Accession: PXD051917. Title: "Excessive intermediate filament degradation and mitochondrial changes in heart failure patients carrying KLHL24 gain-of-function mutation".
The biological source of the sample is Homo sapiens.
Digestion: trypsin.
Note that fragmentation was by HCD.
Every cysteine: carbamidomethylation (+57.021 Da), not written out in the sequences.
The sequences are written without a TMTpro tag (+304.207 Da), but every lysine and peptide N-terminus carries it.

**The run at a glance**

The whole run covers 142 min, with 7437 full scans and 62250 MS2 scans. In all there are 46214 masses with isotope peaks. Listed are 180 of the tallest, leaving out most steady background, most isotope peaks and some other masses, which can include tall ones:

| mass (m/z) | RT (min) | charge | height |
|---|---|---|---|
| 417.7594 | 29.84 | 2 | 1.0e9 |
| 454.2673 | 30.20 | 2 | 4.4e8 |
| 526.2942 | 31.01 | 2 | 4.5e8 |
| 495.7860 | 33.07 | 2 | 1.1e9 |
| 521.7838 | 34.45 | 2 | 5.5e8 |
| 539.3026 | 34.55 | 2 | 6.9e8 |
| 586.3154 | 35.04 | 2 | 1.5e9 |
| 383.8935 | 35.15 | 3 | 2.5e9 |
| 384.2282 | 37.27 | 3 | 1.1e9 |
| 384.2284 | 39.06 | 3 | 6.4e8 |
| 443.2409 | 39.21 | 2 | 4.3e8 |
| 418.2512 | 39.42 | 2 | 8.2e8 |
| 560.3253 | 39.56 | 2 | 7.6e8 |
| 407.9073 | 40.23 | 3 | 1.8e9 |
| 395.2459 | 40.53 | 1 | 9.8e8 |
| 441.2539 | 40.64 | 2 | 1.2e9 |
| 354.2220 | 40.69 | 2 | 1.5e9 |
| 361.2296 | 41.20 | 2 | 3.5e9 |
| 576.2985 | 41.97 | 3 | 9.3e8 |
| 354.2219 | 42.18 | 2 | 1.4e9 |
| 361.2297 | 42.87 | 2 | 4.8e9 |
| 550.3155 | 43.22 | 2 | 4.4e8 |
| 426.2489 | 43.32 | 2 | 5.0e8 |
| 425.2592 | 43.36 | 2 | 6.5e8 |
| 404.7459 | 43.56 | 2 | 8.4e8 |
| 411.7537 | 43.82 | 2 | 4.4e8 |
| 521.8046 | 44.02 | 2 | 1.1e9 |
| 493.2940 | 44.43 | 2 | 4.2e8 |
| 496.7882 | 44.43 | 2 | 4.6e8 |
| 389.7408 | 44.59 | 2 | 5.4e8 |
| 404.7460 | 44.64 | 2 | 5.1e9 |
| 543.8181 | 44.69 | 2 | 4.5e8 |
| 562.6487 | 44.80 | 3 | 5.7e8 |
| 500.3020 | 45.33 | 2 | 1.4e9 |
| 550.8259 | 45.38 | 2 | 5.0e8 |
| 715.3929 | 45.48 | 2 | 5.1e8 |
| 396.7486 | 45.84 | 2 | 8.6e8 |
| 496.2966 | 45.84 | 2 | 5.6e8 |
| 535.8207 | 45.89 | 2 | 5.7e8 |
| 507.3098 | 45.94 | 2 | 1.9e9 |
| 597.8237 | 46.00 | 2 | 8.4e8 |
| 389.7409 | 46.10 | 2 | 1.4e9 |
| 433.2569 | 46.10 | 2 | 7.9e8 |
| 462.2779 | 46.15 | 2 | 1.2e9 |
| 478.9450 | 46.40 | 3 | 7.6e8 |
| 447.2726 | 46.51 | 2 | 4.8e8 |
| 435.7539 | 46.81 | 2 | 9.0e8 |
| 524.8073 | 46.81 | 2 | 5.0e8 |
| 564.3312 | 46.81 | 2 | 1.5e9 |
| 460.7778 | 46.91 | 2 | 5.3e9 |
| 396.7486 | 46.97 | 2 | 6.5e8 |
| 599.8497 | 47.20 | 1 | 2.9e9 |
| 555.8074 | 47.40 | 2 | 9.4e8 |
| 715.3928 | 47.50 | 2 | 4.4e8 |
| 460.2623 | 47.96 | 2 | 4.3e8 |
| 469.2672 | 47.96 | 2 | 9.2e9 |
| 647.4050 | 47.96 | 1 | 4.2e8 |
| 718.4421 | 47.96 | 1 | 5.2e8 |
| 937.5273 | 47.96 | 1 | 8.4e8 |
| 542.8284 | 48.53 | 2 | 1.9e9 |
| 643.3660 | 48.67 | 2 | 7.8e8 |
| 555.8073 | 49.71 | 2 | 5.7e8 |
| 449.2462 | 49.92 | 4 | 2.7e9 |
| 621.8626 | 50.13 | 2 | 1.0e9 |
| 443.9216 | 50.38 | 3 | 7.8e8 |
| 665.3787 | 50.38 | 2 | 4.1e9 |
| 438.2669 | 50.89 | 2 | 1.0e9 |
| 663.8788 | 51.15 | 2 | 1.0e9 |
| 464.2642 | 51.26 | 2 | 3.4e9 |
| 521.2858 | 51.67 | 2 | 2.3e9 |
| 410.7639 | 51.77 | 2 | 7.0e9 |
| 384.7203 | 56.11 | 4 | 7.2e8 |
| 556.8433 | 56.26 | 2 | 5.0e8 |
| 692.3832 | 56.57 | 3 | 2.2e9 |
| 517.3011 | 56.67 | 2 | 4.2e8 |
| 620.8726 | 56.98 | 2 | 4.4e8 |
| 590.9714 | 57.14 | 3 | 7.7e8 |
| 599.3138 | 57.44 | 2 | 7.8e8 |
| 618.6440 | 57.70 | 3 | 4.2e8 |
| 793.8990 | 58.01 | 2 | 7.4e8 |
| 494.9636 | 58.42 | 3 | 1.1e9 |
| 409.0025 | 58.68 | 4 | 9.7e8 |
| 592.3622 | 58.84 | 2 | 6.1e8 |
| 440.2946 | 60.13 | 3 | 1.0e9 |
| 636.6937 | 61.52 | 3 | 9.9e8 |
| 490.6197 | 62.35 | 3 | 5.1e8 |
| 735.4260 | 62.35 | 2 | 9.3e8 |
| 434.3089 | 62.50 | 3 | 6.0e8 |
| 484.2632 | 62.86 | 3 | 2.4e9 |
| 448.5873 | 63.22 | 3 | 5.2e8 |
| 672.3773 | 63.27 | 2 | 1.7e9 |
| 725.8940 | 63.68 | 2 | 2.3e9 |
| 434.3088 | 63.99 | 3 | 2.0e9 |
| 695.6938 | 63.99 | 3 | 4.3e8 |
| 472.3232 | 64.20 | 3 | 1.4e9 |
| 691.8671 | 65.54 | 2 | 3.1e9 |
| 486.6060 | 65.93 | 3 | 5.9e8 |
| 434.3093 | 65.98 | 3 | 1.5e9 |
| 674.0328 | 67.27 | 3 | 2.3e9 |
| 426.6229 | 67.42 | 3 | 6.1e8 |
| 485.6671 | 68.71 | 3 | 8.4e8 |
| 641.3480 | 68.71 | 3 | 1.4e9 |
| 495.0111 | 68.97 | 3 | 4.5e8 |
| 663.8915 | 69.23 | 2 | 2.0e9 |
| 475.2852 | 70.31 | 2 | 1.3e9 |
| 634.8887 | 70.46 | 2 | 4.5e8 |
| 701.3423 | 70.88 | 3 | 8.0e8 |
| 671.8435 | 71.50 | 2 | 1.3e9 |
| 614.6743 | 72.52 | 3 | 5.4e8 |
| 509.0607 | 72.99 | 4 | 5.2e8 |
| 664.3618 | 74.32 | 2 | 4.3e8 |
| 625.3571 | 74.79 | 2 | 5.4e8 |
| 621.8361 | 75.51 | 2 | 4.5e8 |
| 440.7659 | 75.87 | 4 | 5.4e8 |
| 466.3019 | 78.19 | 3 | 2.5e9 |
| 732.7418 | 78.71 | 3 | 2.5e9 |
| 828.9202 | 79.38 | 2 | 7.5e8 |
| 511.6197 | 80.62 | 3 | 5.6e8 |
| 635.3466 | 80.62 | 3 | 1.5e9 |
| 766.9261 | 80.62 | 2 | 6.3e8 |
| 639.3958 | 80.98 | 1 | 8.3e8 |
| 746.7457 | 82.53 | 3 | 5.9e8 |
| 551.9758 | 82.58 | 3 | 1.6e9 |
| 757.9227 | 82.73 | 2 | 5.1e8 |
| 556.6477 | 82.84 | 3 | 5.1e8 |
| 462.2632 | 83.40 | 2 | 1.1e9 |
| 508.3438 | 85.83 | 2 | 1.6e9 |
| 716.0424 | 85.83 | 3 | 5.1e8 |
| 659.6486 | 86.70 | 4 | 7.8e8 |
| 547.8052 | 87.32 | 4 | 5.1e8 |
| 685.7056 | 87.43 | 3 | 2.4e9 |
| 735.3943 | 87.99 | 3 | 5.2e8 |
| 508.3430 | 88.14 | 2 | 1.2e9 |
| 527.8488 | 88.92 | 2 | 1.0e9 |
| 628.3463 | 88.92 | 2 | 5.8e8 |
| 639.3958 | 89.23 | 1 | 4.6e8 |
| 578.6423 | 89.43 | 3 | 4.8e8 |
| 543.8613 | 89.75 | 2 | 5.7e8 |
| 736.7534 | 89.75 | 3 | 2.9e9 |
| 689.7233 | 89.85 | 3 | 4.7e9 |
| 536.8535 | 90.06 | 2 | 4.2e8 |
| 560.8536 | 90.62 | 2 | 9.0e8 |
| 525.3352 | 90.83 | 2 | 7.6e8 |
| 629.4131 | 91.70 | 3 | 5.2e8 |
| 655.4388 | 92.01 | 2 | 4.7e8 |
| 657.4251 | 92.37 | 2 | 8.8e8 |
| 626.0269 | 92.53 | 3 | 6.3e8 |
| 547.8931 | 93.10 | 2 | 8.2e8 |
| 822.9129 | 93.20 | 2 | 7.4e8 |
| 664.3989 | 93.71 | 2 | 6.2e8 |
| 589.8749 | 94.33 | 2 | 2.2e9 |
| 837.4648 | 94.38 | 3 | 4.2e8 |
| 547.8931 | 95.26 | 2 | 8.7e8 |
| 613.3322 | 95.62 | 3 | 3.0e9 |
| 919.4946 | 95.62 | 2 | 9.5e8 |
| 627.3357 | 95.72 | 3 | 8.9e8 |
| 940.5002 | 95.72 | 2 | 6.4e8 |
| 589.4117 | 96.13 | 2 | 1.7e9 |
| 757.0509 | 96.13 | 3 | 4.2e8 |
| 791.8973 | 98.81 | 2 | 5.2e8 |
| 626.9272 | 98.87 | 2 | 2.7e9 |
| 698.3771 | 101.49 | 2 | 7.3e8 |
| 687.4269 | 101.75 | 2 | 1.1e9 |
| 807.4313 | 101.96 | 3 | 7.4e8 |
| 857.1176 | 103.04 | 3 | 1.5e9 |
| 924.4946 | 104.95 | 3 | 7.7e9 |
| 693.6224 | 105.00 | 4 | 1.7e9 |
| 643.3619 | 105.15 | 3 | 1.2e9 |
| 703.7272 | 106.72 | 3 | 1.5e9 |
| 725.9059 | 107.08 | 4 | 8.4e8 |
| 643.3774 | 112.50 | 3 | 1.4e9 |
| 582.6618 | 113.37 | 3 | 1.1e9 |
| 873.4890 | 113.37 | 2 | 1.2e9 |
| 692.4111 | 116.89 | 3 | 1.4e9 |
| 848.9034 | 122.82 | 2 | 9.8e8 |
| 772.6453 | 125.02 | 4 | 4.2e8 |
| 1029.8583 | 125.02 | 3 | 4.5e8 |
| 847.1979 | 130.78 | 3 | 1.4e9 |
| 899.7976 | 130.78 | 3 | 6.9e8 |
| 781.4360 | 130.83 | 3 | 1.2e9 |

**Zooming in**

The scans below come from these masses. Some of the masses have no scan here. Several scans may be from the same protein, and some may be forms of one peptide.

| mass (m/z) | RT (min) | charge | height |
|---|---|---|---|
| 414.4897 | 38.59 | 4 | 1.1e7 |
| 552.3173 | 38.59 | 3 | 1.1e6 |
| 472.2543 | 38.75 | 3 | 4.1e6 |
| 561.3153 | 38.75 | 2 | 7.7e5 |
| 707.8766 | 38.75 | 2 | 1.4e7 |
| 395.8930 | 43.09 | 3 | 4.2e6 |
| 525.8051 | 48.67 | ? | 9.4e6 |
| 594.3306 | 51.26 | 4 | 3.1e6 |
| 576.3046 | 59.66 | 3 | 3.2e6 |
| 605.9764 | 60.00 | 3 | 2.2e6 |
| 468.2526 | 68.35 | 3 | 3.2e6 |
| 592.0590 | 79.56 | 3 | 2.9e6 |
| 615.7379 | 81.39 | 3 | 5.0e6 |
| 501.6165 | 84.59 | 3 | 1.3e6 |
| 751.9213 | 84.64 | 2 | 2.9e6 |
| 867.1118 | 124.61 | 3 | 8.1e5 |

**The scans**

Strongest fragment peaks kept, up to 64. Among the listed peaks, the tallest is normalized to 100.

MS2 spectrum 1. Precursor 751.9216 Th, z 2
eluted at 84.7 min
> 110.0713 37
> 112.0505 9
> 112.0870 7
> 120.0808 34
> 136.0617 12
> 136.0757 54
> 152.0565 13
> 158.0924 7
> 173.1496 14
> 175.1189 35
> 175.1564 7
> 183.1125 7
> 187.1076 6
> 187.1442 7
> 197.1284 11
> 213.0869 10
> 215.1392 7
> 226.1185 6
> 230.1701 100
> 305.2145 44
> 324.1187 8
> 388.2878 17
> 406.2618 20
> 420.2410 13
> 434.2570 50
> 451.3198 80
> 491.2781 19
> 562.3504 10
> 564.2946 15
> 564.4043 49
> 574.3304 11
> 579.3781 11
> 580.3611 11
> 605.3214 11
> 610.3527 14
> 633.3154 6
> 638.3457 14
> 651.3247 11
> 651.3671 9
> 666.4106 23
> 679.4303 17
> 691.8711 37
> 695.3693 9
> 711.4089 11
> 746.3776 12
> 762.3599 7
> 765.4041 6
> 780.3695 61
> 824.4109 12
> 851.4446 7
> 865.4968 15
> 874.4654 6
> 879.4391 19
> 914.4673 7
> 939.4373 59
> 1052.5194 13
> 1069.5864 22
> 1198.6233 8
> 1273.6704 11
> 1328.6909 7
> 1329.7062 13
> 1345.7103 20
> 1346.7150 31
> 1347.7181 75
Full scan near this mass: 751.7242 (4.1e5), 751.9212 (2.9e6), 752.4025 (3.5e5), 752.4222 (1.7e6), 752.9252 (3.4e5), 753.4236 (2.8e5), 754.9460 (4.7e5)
Peptide call: EGFGEDLK - 99%
Fragment assignments: 120.08: Imm-F | 305.21: whole tag | 406.26: a1 | 434.26: b1 | 451.32: y1 | 491.28: b2 | 564.40: y2 | 610.35: a3 | 638.35: b3 | 679.43: y3 | 695.37: b4 | 824.41: b5 | 865.50: y5 | 939.44: b6 | 1052.52: b7 | 1069.59: y7

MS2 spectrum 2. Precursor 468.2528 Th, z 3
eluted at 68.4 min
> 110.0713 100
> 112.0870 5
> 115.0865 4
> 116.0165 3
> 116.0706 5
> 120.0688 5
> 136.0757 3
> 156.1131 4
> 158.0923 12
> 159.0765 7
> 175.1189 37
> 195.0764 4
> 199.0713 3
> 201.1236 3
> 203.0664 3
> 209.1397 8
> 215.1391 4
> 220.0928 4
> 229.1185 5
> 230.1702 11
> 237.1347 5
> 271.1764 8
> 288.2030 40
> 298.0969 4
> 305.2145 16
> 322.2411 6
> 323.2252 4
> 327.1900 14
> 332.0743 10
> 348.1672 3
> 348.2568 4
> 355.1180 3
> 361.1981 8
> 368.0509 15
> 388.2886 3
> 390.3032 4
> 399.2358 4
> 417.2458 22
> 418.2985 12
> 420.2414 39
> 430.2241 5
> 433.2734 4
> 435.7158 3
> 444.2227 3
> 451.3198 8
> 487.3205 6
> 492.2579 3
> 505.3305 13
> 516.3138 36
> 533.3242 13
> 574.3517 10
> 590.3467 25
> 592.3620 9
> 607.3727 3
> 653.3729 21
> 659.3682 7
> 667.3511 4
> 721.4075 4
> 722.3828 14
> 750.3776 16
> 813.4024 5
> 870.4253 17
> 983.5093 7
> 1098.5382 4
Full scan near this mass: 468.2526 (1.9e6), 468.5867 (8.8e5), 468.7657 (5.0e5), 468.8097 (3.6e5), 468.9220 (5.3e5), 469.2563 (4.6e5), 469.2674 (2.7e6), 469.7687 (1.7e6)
Peptide call: DLGCHVELR - 99%
Fragment assignments: 110.07: Imm-H | 112.09: Imm-R-NH3 | 158.09: y1-NH3 | 175.12: y1 | 201.12: internal-VE-CO | 209.14: internal-HV-CO | 229.12: internal-VE | 237.13: internal-HV | 271.18: y2-NH3 | 288.20: y2 | 298.10: internal-CH | 305.21: whole tag | 327.19: y5 2+ | 355.12: internal-GCH | 399.24: y3-H2O | 417.25: y3 | 420.24: b1 | 435.72: y7 2+ | 444.22: b5 2+ | 492.26: y8 2+ | 505.33: a2 | 516.31: y4 | 533.32: b2 | 590.35: b3 | 653.37: y5 | 722.38: a4 | 750.38: b4 | 813.40: y6 | 870.43: y7 | 983.51: y8

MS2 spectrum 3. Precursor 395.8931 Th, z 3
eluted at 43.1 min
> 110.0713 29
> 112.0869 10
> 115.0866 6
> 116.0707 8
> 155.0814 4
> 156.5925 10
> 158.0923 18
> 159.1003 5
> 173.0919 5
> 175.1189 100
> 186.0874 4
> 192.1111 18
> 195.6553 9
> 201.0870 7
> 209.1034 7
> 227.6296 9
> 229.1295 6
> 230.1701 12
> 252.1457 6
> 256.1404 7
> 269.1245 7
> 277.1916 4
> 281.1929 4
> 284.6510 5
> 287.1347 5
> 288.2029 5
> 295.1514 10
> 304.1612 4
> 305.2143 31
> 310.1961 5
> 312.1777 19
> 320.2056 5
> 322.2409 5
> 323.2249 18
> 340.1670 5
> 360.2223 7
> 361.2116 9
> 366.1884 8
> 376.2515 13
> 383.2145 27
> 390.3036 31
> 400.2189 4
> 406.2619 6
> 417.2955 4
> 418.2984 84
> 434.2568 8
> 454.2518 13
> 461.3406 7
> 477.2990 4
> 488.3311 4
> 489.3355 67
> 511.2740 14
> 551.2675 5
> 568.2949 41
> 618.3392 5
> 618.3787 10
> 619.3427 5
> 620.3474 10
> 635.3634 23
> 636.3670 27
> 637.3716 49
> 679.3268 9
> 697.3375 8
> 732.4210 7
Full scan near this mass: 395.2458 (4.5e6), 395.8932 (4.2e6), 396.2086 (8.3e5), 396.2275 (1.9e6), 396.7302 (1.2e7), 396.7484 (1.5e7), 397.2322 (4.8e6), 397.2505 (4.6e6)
Peptide call: IAEGGAAHR - 99%
Fragment assignments: 110.07: Imm-H | 112.09: Imm-R-NH3 | 156.59: y2 2+ | 158.09: y1-NH3 | 173.09: internal-AE-CO | 175.12: y1 | 186.09: internal-GGA | 192.11: y3 2+ | 201.09: internal-AE | 209.10: internal-AH | 227.63: y4 2+ | 256.14: y5 2+ | 284.65: y6 2+ | 295.15: y2-NH3 | 305.21: whole tag | 312.18: y2 | 340.17: y7-H2O 2+ | 366.19: y3-NH3 | 383.21: y3 | 390.30: a1 | 418.30: b1 | 454.25: y4 | 461.34: a2 | 489.34: b2 | 511.27: y5 | 551.27: y6-NH3 | 568.29: y6 | 618.38: b3 | 679.33: y7-H2O | 697.34: y7 | 732.42: b5

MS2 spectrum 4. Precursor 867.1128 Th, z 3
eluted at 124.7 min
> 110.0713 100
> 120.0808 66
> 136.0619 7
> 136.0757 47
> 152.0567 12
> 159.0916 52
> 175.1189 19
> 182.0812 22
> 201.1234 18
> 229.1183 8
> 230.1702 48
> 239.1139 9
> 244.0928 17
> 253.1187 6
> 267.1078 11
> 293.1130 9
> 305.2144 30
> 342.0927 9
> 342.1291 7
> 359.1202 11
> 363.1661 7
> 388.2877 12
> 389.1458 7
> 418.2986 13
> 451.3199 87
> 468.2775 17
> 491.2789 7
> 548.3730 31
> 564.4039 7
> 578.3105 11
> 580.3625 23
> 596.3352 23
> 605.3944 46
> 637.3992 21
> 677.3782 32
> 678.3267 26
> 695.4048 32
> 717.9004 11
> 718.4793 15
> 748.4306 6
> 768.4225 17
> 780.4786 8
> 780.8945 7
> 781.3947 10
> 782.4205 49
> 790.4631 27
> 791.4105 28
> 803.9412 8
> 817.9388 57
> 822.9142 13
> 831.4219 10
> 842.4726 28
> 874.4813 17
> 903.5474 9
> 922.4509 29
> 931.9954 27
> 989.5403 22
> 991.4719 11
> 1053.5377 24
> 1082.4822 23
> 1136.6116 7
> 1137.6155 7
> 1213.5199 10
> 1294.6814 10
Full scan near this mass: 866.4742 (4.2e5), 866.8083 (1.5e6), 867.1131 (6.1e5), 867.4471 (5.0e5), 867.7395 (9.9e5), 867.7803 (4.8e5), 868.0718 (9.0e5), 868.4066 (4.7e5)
Peptide call: IFLDRLEENEAIDQDLQAY - 99%
Fragment assignments: 120.08: Imm-F | 136.08: Imm-Y | 182.08: y1 | 253.12: y2 | 305.21: whole tag | 359.12: internal-DQD | 363.17: y3-H2O | 418.30: b1 | 717.90: b9 2+ | 782.42: b10 2+ | 817.94: b11 2+ | 874.48: b12 2+ | 932.00: b13 2+ | 1053.54: b15 2+

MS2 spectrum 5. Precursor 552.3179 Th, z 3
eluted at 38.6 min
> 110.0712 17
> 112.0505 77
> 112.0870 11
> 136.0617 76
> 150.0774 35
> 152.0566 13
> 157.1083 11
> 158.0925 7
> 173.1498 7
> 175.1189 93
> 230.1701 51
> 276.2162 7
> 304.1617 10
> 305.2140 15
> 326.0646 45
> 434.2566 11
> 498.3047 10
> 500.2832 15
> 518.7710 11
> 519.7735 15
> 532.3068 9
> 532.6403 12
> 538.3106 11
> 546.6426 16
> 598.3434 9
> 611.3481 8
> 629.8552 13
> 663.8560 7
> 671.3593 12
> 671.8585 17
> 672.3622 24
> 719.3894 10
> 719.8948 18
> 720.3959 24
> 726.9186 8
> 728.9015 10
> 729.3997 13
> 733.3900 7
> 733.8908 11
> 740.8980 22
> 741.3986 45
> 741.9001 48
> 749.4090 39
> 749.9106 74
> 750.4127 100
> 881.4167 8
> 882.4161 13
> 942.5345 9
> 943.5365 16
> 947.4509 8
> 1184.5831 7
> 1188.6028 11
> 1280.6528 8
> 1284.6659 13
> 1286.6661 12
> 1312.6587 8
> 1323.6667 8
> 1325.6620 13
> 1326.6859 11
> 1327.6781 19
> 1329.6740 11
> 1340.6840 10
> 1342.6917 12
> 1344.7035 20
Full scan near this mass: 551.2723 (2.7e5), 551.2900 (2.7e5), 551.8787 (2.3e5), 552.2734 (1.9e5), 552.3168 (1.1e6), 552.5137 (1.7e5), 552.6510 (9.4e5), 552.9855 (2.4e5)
Peptide call: EKEAERER - 85%
Fragment assignments: 112.09: Imm-R-NH3 | 157.11: y1-H2O | 158.09: y1-NH3 | 175.12: y1 | 304.16: y2 | 305.21: whole tag | 434.26: b1 | 498.30: b3 2+ | 546.64: p-NH3 3+ | 598.34: b5 2+ | 611.35: y7 2+

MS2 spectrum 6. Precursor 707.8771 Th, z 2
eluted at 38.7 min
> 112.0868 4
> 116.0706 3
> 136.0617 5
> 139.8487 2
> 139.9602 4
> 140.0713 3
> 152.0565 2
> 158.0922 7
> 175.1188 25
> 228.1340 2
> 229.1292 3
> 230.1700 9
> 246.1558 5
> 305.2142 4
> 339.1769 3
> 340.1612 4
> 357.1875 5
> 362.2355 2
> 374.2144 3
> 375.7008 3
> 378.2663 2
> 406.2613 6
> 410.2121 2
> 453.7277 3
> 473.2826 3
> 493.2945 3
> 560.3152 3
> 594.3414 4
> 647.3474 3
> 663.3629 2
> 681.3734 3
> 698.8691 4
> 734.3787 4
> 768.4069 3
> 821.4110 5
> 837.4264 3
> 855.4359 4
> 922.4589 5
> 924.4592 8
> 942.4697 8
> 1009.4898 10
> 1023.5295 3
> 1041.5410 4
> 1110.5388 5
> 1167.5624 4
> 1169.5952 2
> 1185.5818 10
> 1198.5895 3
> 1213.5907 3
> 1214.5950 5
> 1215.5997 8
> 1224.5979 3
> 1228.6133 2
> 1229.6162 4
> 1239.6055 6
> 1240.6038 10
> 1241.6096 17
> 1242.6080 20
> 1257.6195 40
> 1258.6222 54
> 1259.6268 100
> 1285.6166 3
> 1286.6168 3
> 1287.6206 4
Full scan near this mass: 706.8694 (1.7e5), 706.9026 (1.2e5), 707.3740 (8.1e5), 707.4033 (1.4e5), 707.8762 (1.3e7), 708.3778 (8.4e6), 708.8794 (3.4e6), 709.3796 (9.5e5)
Peptide call: TSTSSSSVQAR - 99%
Fragment assignments: 112.09: Imm-R-NH3 | 158.09: y1-NH3 | 175.12: y1 | 229.13: y2-NH3 | 246.16: y2 | 305.21: whole tag | 357.19: y3-NH3 | 374.21: y3 | 378.27: a1 | 406.26: b1 | 473.28: y4 | 493.29: b2 | 560.32: y5 | 594.34: b3 | 647.35: y6 | 663.36: b4-H2O | 681.37: b4 | 698.87: p-H2O 2+ | 734.38: y7 | 768.41: b5 | 821.41: y8 | 837.43: b6-H2O | 855.44: b6 | 922.46: y9 | 924.46: b7-H2O | 942.47: b7 | 1009.49: y10 | 1023.53: b8-H2O | 1041.54: b8 | 1169.60: b9

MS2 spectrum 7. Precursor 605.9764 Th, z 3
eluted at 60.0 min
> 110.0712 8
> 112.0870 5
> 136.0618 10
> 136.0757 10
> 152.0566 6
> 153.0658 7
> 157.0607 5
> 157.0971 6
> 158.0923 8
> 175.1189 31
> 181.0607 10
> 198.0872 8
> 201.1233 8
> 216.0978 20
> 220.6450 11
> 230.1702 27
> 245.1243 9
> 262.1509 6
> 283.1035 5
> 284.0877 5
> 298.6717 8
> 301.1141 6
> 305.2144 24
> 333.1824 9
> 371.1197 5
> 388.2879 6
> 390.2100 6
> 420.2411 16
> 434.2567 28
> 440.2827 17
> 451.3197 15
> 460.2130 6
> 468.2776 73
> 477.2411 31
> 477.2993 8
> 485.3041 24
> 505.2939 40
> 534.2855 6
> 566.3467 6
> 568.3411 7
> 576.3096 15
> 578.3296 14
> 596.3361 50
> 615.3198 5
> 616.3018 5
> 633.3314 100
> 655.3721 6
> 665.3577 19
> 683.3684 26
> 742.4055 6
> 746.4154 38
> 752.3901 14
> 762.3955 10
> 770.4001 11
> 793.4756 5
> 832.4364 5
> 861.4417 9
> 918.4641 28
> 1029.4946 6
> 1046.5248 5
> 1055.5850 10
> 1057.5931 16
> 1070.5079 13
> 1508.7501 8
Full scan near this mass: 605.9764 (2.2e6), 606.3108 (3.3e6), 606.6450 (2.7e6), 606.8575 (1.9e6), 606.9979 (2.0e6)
Peptide call: YQSSQGDIGVSQSR - 99%
Fragment assignments: 112.09: Imm-R-NH3 | 136.08: Imm-Y | 157.10: internal-GV | 158.09: y1-NH3 | 175.12: y1 | 198.09: internal-QS-H2O | 216.10: internal-QS | 245.12: y2-NH3 | 262.15: y2 | 301.11: internal-QGD | 305.21: whole tag | 390.21: y3 | 440.28: a1 | 460.21: y4-NH3 | 468.28: b1 | 477.24: y4 | 568.34: a2 | 576.31: y5 | 578.33: b2-H2O | 596.34: b2 | 615.32: y6-H2O | 616.30: y6-NH3 | 633.33: y6 | 655.37: a3 | 665.36: b3-H2O | 683.37: b3 | 742.41: a4 | 746.42: y7 | 752.39: b4-H2O | 770.40: b4 | 861.44: y8 | 918.46: y9 | 1029.49: y10-NH3 | 1046.52: y10 | 1070.51: b7

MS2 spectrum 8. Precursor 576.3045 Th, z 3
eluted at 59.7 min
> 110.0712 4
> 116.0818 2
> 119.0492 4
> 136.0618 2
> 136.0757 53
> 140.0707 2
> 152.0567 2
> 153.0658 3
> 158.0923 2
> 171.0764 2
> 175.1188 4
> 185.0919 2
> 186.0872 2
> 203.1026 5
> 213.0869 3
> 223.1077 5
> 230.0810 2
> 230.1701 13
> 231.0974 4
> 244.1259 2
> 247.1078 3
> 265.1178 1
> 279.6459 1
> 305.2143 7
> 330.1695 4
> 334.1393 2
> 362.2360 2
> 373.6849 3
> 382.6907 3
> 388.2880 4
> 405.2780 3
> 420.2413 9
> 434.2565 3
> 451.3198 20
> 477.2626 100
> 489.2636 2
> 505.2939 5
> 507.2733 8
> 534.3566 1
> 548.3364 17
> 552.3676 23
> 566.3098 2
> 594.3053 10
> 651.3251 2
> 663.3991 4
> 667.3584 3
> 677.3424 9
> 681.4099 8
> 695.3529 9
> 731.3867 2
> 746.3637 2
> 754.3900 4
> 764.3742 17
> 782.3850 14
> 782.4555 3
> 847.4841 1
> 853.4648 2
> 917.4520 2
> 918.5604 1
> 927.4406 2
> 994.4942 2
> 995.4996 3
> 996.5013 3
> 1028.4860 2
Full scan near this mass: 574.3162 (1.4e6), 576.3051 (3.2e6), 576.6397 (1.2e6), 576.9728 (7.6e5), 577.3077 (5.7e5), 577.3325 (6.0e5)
Peptide call: DSSTSYTETK - 99%
Fragment assignments: 136.08: Imm-Y | 203.10: internal-TE-CO | 213.09: internal-TE-H2O | 231.10: internal-TE | 247.11: internal-YT-H2O | 265.12: internal-YT | 305.21: whole tag | 420.24: b1 | 451.32: y1 | 489.26: b2-H2O | 507.27: b2 | 534.36: y2-H2O | 552.37: y2 | 566.31: a3 | 594.31: b3 | 663.40: y3-H2O | 667.36: a4 | 677.34: b4-H2O | 681.41: y3 | 695.35: b4 | 754.39: a5 | 764.37: b5-H2O | 782.39: b5 | 782.46: y4 | 927.44: b6-H2O | 1028.49: b7-H2O

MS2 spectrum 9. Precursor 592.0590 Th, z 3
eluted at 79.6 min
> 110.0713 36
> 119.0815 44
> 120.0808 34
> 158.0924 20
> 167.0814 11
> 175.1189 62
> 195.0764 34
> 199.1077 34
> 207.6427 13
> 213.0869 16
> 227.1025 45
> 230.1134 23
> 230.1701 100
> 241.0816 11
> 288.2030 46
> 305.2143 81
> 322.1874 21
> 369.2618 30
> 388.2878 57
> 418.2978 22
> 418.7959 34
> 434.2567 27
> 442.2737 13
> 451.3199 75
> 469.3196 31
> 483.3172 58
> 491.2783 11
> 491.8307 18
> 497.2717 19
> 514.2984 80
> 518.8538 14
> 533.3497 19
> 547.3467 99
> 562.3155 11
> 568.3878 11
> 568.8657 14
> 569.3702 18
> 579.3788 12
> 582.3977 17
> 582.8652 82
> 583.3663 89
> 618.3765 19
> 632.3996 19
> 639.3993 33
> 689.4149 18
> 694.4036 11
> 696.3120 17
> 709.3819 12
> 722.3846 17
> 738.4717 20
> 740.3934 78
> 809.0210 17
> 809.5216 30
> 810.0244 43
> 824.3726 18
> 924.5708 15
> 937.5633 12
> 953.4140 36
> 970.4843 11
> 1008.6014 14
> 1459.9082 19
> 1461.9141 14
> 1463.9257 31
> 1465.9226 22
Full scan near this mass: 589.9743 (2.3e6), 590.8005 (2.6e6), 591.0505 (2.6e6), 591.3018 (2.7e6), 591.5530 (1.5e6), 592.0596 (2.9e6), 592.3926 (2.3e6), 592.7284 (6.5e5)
Peptide call: KISVVSTK - 90%
Fragment assignments: 305.21: whole tag | 369.26: b1 2+ | 451.32: y1 | 469.32: b3 2+ | 518.85: b4 2+ | 568.39: b5 2+ | 639.40: y3 | 738.47: y4 | 924.57: y6

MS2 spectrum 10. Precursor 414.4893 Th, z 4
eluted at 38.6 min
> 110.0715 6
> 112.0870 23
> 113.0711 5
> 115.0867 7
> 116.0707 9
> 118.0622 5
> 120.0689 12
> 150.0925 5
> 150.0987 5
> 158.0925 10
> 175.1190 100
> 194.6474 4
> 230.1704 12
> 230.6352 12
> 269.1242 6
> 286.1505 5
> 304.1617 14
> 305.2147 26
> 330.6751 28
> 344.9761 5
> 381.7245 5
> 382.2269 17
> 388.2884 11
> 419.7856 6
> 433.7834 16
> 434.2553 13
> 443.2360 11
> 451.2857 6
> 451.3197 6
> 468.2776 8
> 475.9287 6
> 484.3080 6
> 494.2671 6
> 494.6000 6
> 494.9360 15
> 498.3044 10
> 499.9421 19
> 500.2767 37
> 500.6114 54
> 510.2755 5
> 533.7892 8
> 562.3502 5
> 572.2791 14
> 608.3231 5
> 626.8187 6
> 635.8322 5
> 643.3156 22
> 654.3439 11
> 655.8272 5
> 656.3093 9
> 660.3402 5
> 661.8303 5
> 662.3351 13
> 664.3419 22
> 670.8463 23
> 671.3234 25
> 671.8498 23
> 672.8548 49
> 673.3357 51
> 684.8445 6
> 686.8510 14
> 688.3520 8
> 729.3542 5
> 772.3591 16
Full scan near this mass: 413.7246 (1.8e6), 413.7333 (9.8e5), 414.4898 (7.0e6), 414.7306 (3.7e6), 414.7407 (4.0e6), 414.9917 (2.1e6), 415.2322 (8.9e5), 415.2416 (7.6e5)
Same neutral mass as scan 5, in a different charge state and at about the same time. Recurring here: scan 5's b1, b3 2+, y1 and y2.
Peptide call: EKEAERER - 99%
Fragment assignments: 112.09: Imm-R-NH3 | 158.09: y1-NH3 | 175.12: y1 | 230.64: y3 2+ | 286.15: y2-H2O | 304.16: y2 | 305.21: whole tag | 330.68: y5 2+ | 433.78: b2 2+ | 434.26: b1 | 443.24: y3-NH3 | 498.30: b3 2+ | 572.28: y4-NH3 | 643.32: y5-NH3 | 660.34: y5 | 772.36: y6-NH3

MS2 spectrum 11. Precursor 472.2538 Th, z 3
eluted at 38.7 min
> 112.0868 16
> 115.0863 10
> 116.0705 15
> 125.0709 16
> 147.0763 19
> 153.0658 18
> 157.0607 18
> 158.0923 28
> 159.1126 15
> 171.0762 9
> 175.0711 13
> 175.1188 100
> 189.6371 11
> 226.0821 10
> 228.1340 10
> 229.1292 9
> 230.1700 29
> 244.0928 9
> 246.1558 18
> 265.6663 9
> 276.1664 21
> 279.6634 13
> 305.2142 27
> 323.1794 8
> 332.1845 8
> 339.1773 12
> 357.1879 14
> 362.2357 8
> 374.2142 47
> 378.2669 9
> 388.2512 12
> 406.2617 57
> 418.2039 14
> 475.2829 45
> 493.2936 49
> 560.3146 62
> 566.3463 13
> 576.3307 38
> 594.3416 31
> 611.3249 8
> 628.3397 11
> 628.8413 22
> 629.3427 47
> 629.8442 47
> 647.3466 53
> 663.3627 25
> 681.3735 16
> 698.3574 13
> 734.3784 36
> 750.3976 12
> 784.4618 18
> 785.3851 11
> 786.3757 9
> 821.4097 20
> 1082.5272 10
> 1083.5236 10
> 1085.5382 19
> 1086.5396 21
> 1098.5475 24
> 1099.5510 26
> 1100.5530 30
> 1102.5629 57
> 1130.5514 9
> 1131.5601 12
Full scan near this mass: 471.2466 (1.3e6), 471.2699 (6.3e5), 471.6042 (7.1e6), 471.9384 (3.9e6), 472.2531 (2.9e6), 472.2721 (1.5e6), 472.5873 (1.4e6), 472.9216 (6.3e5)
Same neutral mass as scan 6, in a different charge state and at about the same time. Shared peaks include that scan's b4, y1, y2, y3, y5, y6, y7 and y8.
Peptide call: TSTSSSSVQAR - 99%
Fragment assignments: 112.09: Imm-R-NH3 | 147.08: internal-SS-CO | 157.06: internal-SS-H2O | 158.09: y1-NH3 | 175.07: internal-SS | 175.12: y1 | 228.13: internal-VQ | 229.13: y2-NH3 | 246.16: y2 | 305.21: whole tag | 357.19: y3-NH3 | 374.21: y3 | 378.27: a1 | 406.26: b1 | 475.28: b2-H2O | 493.29: b2 | 560.31: y5 | 566.35: a3 | 576.33: b3-H2O | 594.34: b3 | 647.35: y6 | 663.36: b4-H2O | 681.37: b4 | 734.38: y7 | 750.40: b5-H2O | 821.41: y8

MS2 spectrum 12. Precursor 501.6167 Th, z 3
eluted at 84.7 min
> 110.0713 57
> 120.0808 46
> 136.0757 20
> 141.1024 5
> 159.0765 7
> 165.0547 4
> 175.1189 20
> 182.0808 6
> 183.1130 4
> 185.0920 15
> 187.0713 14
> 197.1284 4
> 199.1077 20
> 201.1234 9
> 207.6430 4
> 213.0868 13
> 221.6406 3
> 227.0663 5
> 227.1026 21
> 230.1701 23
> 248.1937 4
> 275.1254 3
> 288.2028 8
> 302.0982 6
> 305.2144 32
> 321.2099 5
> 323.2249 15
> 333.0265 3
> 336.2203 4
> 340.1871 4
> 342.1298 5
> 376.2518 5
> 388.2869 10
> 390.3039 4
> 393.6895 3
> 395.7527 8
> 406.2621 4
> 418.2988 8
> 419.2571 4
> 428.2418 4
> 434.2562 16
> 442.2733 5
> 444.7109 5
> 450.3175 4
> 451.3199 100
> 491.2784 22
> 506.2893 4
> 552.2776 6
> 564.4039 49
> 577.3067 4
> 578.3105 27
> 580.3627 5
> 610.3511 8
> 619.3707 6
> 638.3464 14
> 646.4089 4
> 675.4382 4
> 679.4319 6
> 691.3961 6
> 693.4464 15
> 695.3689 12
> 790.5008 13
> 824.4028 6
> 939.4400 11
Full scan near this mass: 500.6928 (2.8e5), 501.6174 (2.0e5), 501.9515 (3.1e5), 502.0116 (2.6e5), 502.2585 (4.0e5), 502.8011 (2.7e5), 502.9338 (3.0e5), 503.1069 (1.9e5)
Same neutral mass as scan 1, in a different charge state and at about the same time. Recurring here: that scan's b2, b3, b4, b5, b6, y1, y2 and y3.
Peptide call: EGFGEDLK - 99%
Fragment assignments: 120.08: Imm-F | 302.10: internal-GED | 305.21: whole tag | 406.26: a1 | 434.26: b1 | 451.32: y1 | 491.28: b2 | 564.40: y2 | 610.35: a3 | 638.35: b3 | 679.43: y3 | 695.37: b4 | 824.40: b5 | 939.44: b6

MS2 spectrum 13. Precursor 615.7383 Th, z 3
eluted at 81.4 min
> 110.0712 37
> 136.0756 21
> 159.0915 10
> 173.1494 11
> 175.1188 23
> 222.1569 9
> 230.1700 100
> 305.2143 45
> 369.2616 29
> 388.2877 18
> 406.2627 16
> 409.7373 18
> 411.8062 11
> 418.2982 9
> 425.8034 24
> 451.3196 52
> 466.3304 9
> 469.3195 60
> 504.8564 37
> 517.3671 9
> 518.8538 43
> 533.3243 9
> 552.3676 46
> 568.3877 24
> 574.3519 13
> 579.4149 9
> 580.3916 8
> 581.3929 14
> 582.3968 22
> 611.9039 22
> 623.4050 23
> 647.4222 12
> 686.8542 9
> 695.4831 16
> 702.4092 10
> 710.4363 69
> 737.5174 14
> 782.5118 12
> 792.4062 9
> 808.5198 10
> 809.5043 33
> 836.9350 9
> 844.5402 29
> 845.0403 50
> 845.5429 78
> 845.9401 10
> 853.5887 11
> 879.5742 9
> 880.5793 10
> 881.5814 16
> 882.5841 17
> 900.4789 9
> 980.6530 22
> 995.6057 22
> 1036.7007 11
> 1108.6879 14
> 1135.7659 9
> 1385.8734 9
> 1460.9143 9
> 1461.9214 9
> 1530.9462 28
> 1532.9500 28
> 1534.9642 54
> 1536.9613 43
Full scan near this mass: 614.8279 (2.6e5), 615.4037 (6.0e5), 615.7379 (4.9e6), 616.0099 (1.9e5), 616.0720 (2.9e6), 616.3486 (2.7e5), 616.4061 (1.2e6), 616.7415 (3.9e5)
Peptide call: KISVVSATK - 99%
Fragment assignments: 305.21: whole tag | 369.26: b1 2+ | 425.80: b2 2+ | 451.32: y1 | 469.32: b3 2+ | 518.85: b4 2+ | 552.37: y2 | 568.39: b5 2+ | 611.90: b6 2+ | 623.41: y3 | 647.42: b7 2+ | 710.44: y4 | 737.52: b1 | 809.50: y5 | 995.61: y7 | 1036.70: b4 | 1108.69: y8 | 1135.77: b5

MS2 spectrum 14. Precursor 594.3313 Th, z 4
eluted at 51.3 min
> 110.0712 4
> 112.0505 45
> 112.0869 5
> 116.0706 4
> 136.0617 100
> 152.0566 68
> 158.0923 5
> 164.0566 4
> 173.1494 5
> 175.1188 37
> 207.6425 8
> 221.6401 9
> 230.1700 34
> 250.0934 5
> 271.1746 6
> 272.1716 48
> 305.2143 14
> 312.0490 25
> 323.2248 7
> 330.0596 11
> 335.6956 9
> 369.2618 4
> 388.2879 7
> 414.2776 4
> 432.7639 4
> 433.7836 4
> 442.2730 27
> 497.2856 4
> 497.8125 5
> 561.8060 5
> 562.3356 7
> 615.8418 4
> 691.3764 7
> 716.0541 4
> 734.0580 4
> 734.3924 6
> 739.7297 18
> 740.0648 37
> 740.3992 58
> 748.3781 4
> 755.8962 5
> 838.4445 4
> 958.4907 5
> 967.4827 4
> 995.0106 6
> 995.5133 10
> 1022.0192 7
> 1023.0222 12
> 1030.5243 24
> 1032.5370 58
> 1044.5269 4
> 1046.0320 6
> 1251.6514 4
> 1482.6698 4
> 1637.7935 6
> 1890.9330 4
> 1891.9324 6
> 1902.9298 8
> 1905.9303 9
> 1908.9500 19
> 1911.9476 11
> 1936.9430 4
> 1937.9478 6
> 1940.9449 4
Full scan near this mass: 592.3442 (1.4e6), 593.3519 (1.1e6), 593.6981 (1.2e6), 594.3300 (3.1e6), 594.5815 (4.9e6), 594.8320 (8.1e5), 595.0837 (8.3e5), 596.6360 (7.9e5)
Peptide call: KEQEEEEQKER - 90%
Fragment assignments: 112.09: Imm-R-NH3 | 158.09: y1-NH3 | 175.12: y1 | 305.21: whole tag | 369.26: b1 2+ | 432.76: y4 2+ | 433.78: b2 2+ | 497.29: y5 2+ | 497.81: b3 2+ | 561.81: y6 2+ | 562.34: b4 2+ | 691.38: b6 2+ | 755.90: b7 2+ | 1251.65: y7 | 1637.79: y10

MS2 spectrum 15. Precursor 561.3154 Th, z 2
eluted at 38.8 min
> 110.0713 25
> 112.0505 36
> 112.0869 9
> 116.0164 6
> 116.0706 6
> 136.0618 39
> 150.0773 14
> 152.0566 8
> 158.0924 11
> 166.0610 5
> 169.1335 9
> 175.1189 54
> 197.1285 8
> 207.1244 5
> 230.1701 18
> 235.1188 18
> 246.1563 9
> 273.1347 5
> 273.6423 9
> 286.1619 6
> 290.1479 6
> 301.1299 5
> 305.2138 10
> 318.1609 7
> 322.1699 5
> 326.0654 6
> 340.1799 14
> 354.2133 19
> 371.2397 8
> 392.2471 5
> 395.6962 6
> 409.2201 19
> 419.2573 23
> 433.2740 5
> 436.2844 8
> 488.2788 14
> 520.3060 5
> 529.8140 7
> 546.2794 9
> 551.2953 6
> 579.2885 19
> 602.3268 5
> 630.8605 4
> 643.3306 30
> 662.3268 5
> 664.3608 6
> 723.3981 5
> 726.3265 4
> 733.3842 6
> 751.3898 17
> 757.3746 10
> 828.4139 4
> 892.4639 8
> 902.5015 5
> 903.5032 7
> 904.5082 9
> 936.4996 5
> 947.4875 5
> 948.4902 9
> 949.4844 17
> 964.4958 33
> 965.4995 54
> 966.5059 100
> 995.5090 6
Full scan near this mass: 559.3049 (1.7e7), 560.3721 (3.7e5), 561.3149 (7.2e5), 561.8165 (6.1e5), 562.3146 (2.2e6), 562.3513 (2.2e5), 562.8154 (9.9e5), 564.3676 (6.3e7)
Peptide call: SQSGSPVR - 98%
Fragment assignments: 112.09: Imm-R-NH3 | 158.09: y1-NH3 | 175.12: y1 | 305.21: whole tag | 354.21: y3-NH3 | 371.24: y3 | 392.25: b1 | 520.31: b2 | 602.33: y6 | 664.36: b4 | 723.40: a5 | 733.38: b5-H2O | 751.39: b5
Another precursor seems to contribute: NCM(ox)QANPHYAR, 3+, precursor 561.27. Ions: 246.16: y2 | 409.22: y3 | 546.28: y4 | 579.29: b2 | 643.33: y5 | 726.33: b3 | 757.37: y6 | 828.41: y7

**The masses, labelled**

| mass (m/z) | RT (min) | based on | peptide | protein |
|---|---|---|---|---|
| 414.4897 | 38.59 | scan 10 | EKEAERER | ACIN1 |
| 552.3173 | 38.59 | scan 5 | EKEAERER | ACIN1 |
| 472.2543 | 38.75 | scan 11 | TSTSSSSVQAR | ACIN1 |
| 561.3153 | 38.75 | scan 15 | SQSGSPVR | TANC2 |
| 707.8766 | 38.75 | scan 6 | TSTSSSSVQAR | ACIN1 |
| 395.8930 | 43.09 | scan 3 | IAEGGAAHR | SCRIB |
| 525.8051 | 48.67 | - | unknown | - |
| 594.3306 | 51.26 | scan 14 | KEQEEEEQKER | ACIN1 |
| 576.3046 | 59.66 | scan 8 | DSSTSYTETK | ACIN1 |
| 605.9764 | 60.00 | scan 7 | YQSSQGDIGVSQSR | TANC2 |
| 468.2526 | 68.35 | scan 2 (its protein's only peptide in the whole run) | DLGCHVELR | ARMC6 (rests on one peptide) |
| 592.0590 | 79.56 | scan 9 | KISVVSTK | a variant or close relative of ACIN1 |
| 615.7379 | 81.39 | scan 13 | KISVVSATK | ACIN1 |
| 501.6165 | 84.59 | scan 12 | EGFGEDLK | TANC2 |
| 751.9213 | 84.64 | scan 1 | EGFGEDLK | TANC2 |
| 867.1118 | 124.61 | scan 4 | IFLDRLEENEAIDQDLQAY | TANC2 |

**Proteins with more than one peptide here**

- Scans 1, 4, 7, 12 and 15: 4 peptides of Protein TANC2 (TANC2, Q9HCD6). These scans cover residues 595-613, 1277-1284, 1556-1563 and 1644-1657 of its 1990 residues.
- Scans 5, 6, 8, 9, 10, 11, 13 and 14: 6 peptides of Apoptotic chromatin condensation inducer in the nucleus (ACIN1, Q9UKV3) or of its close relatives.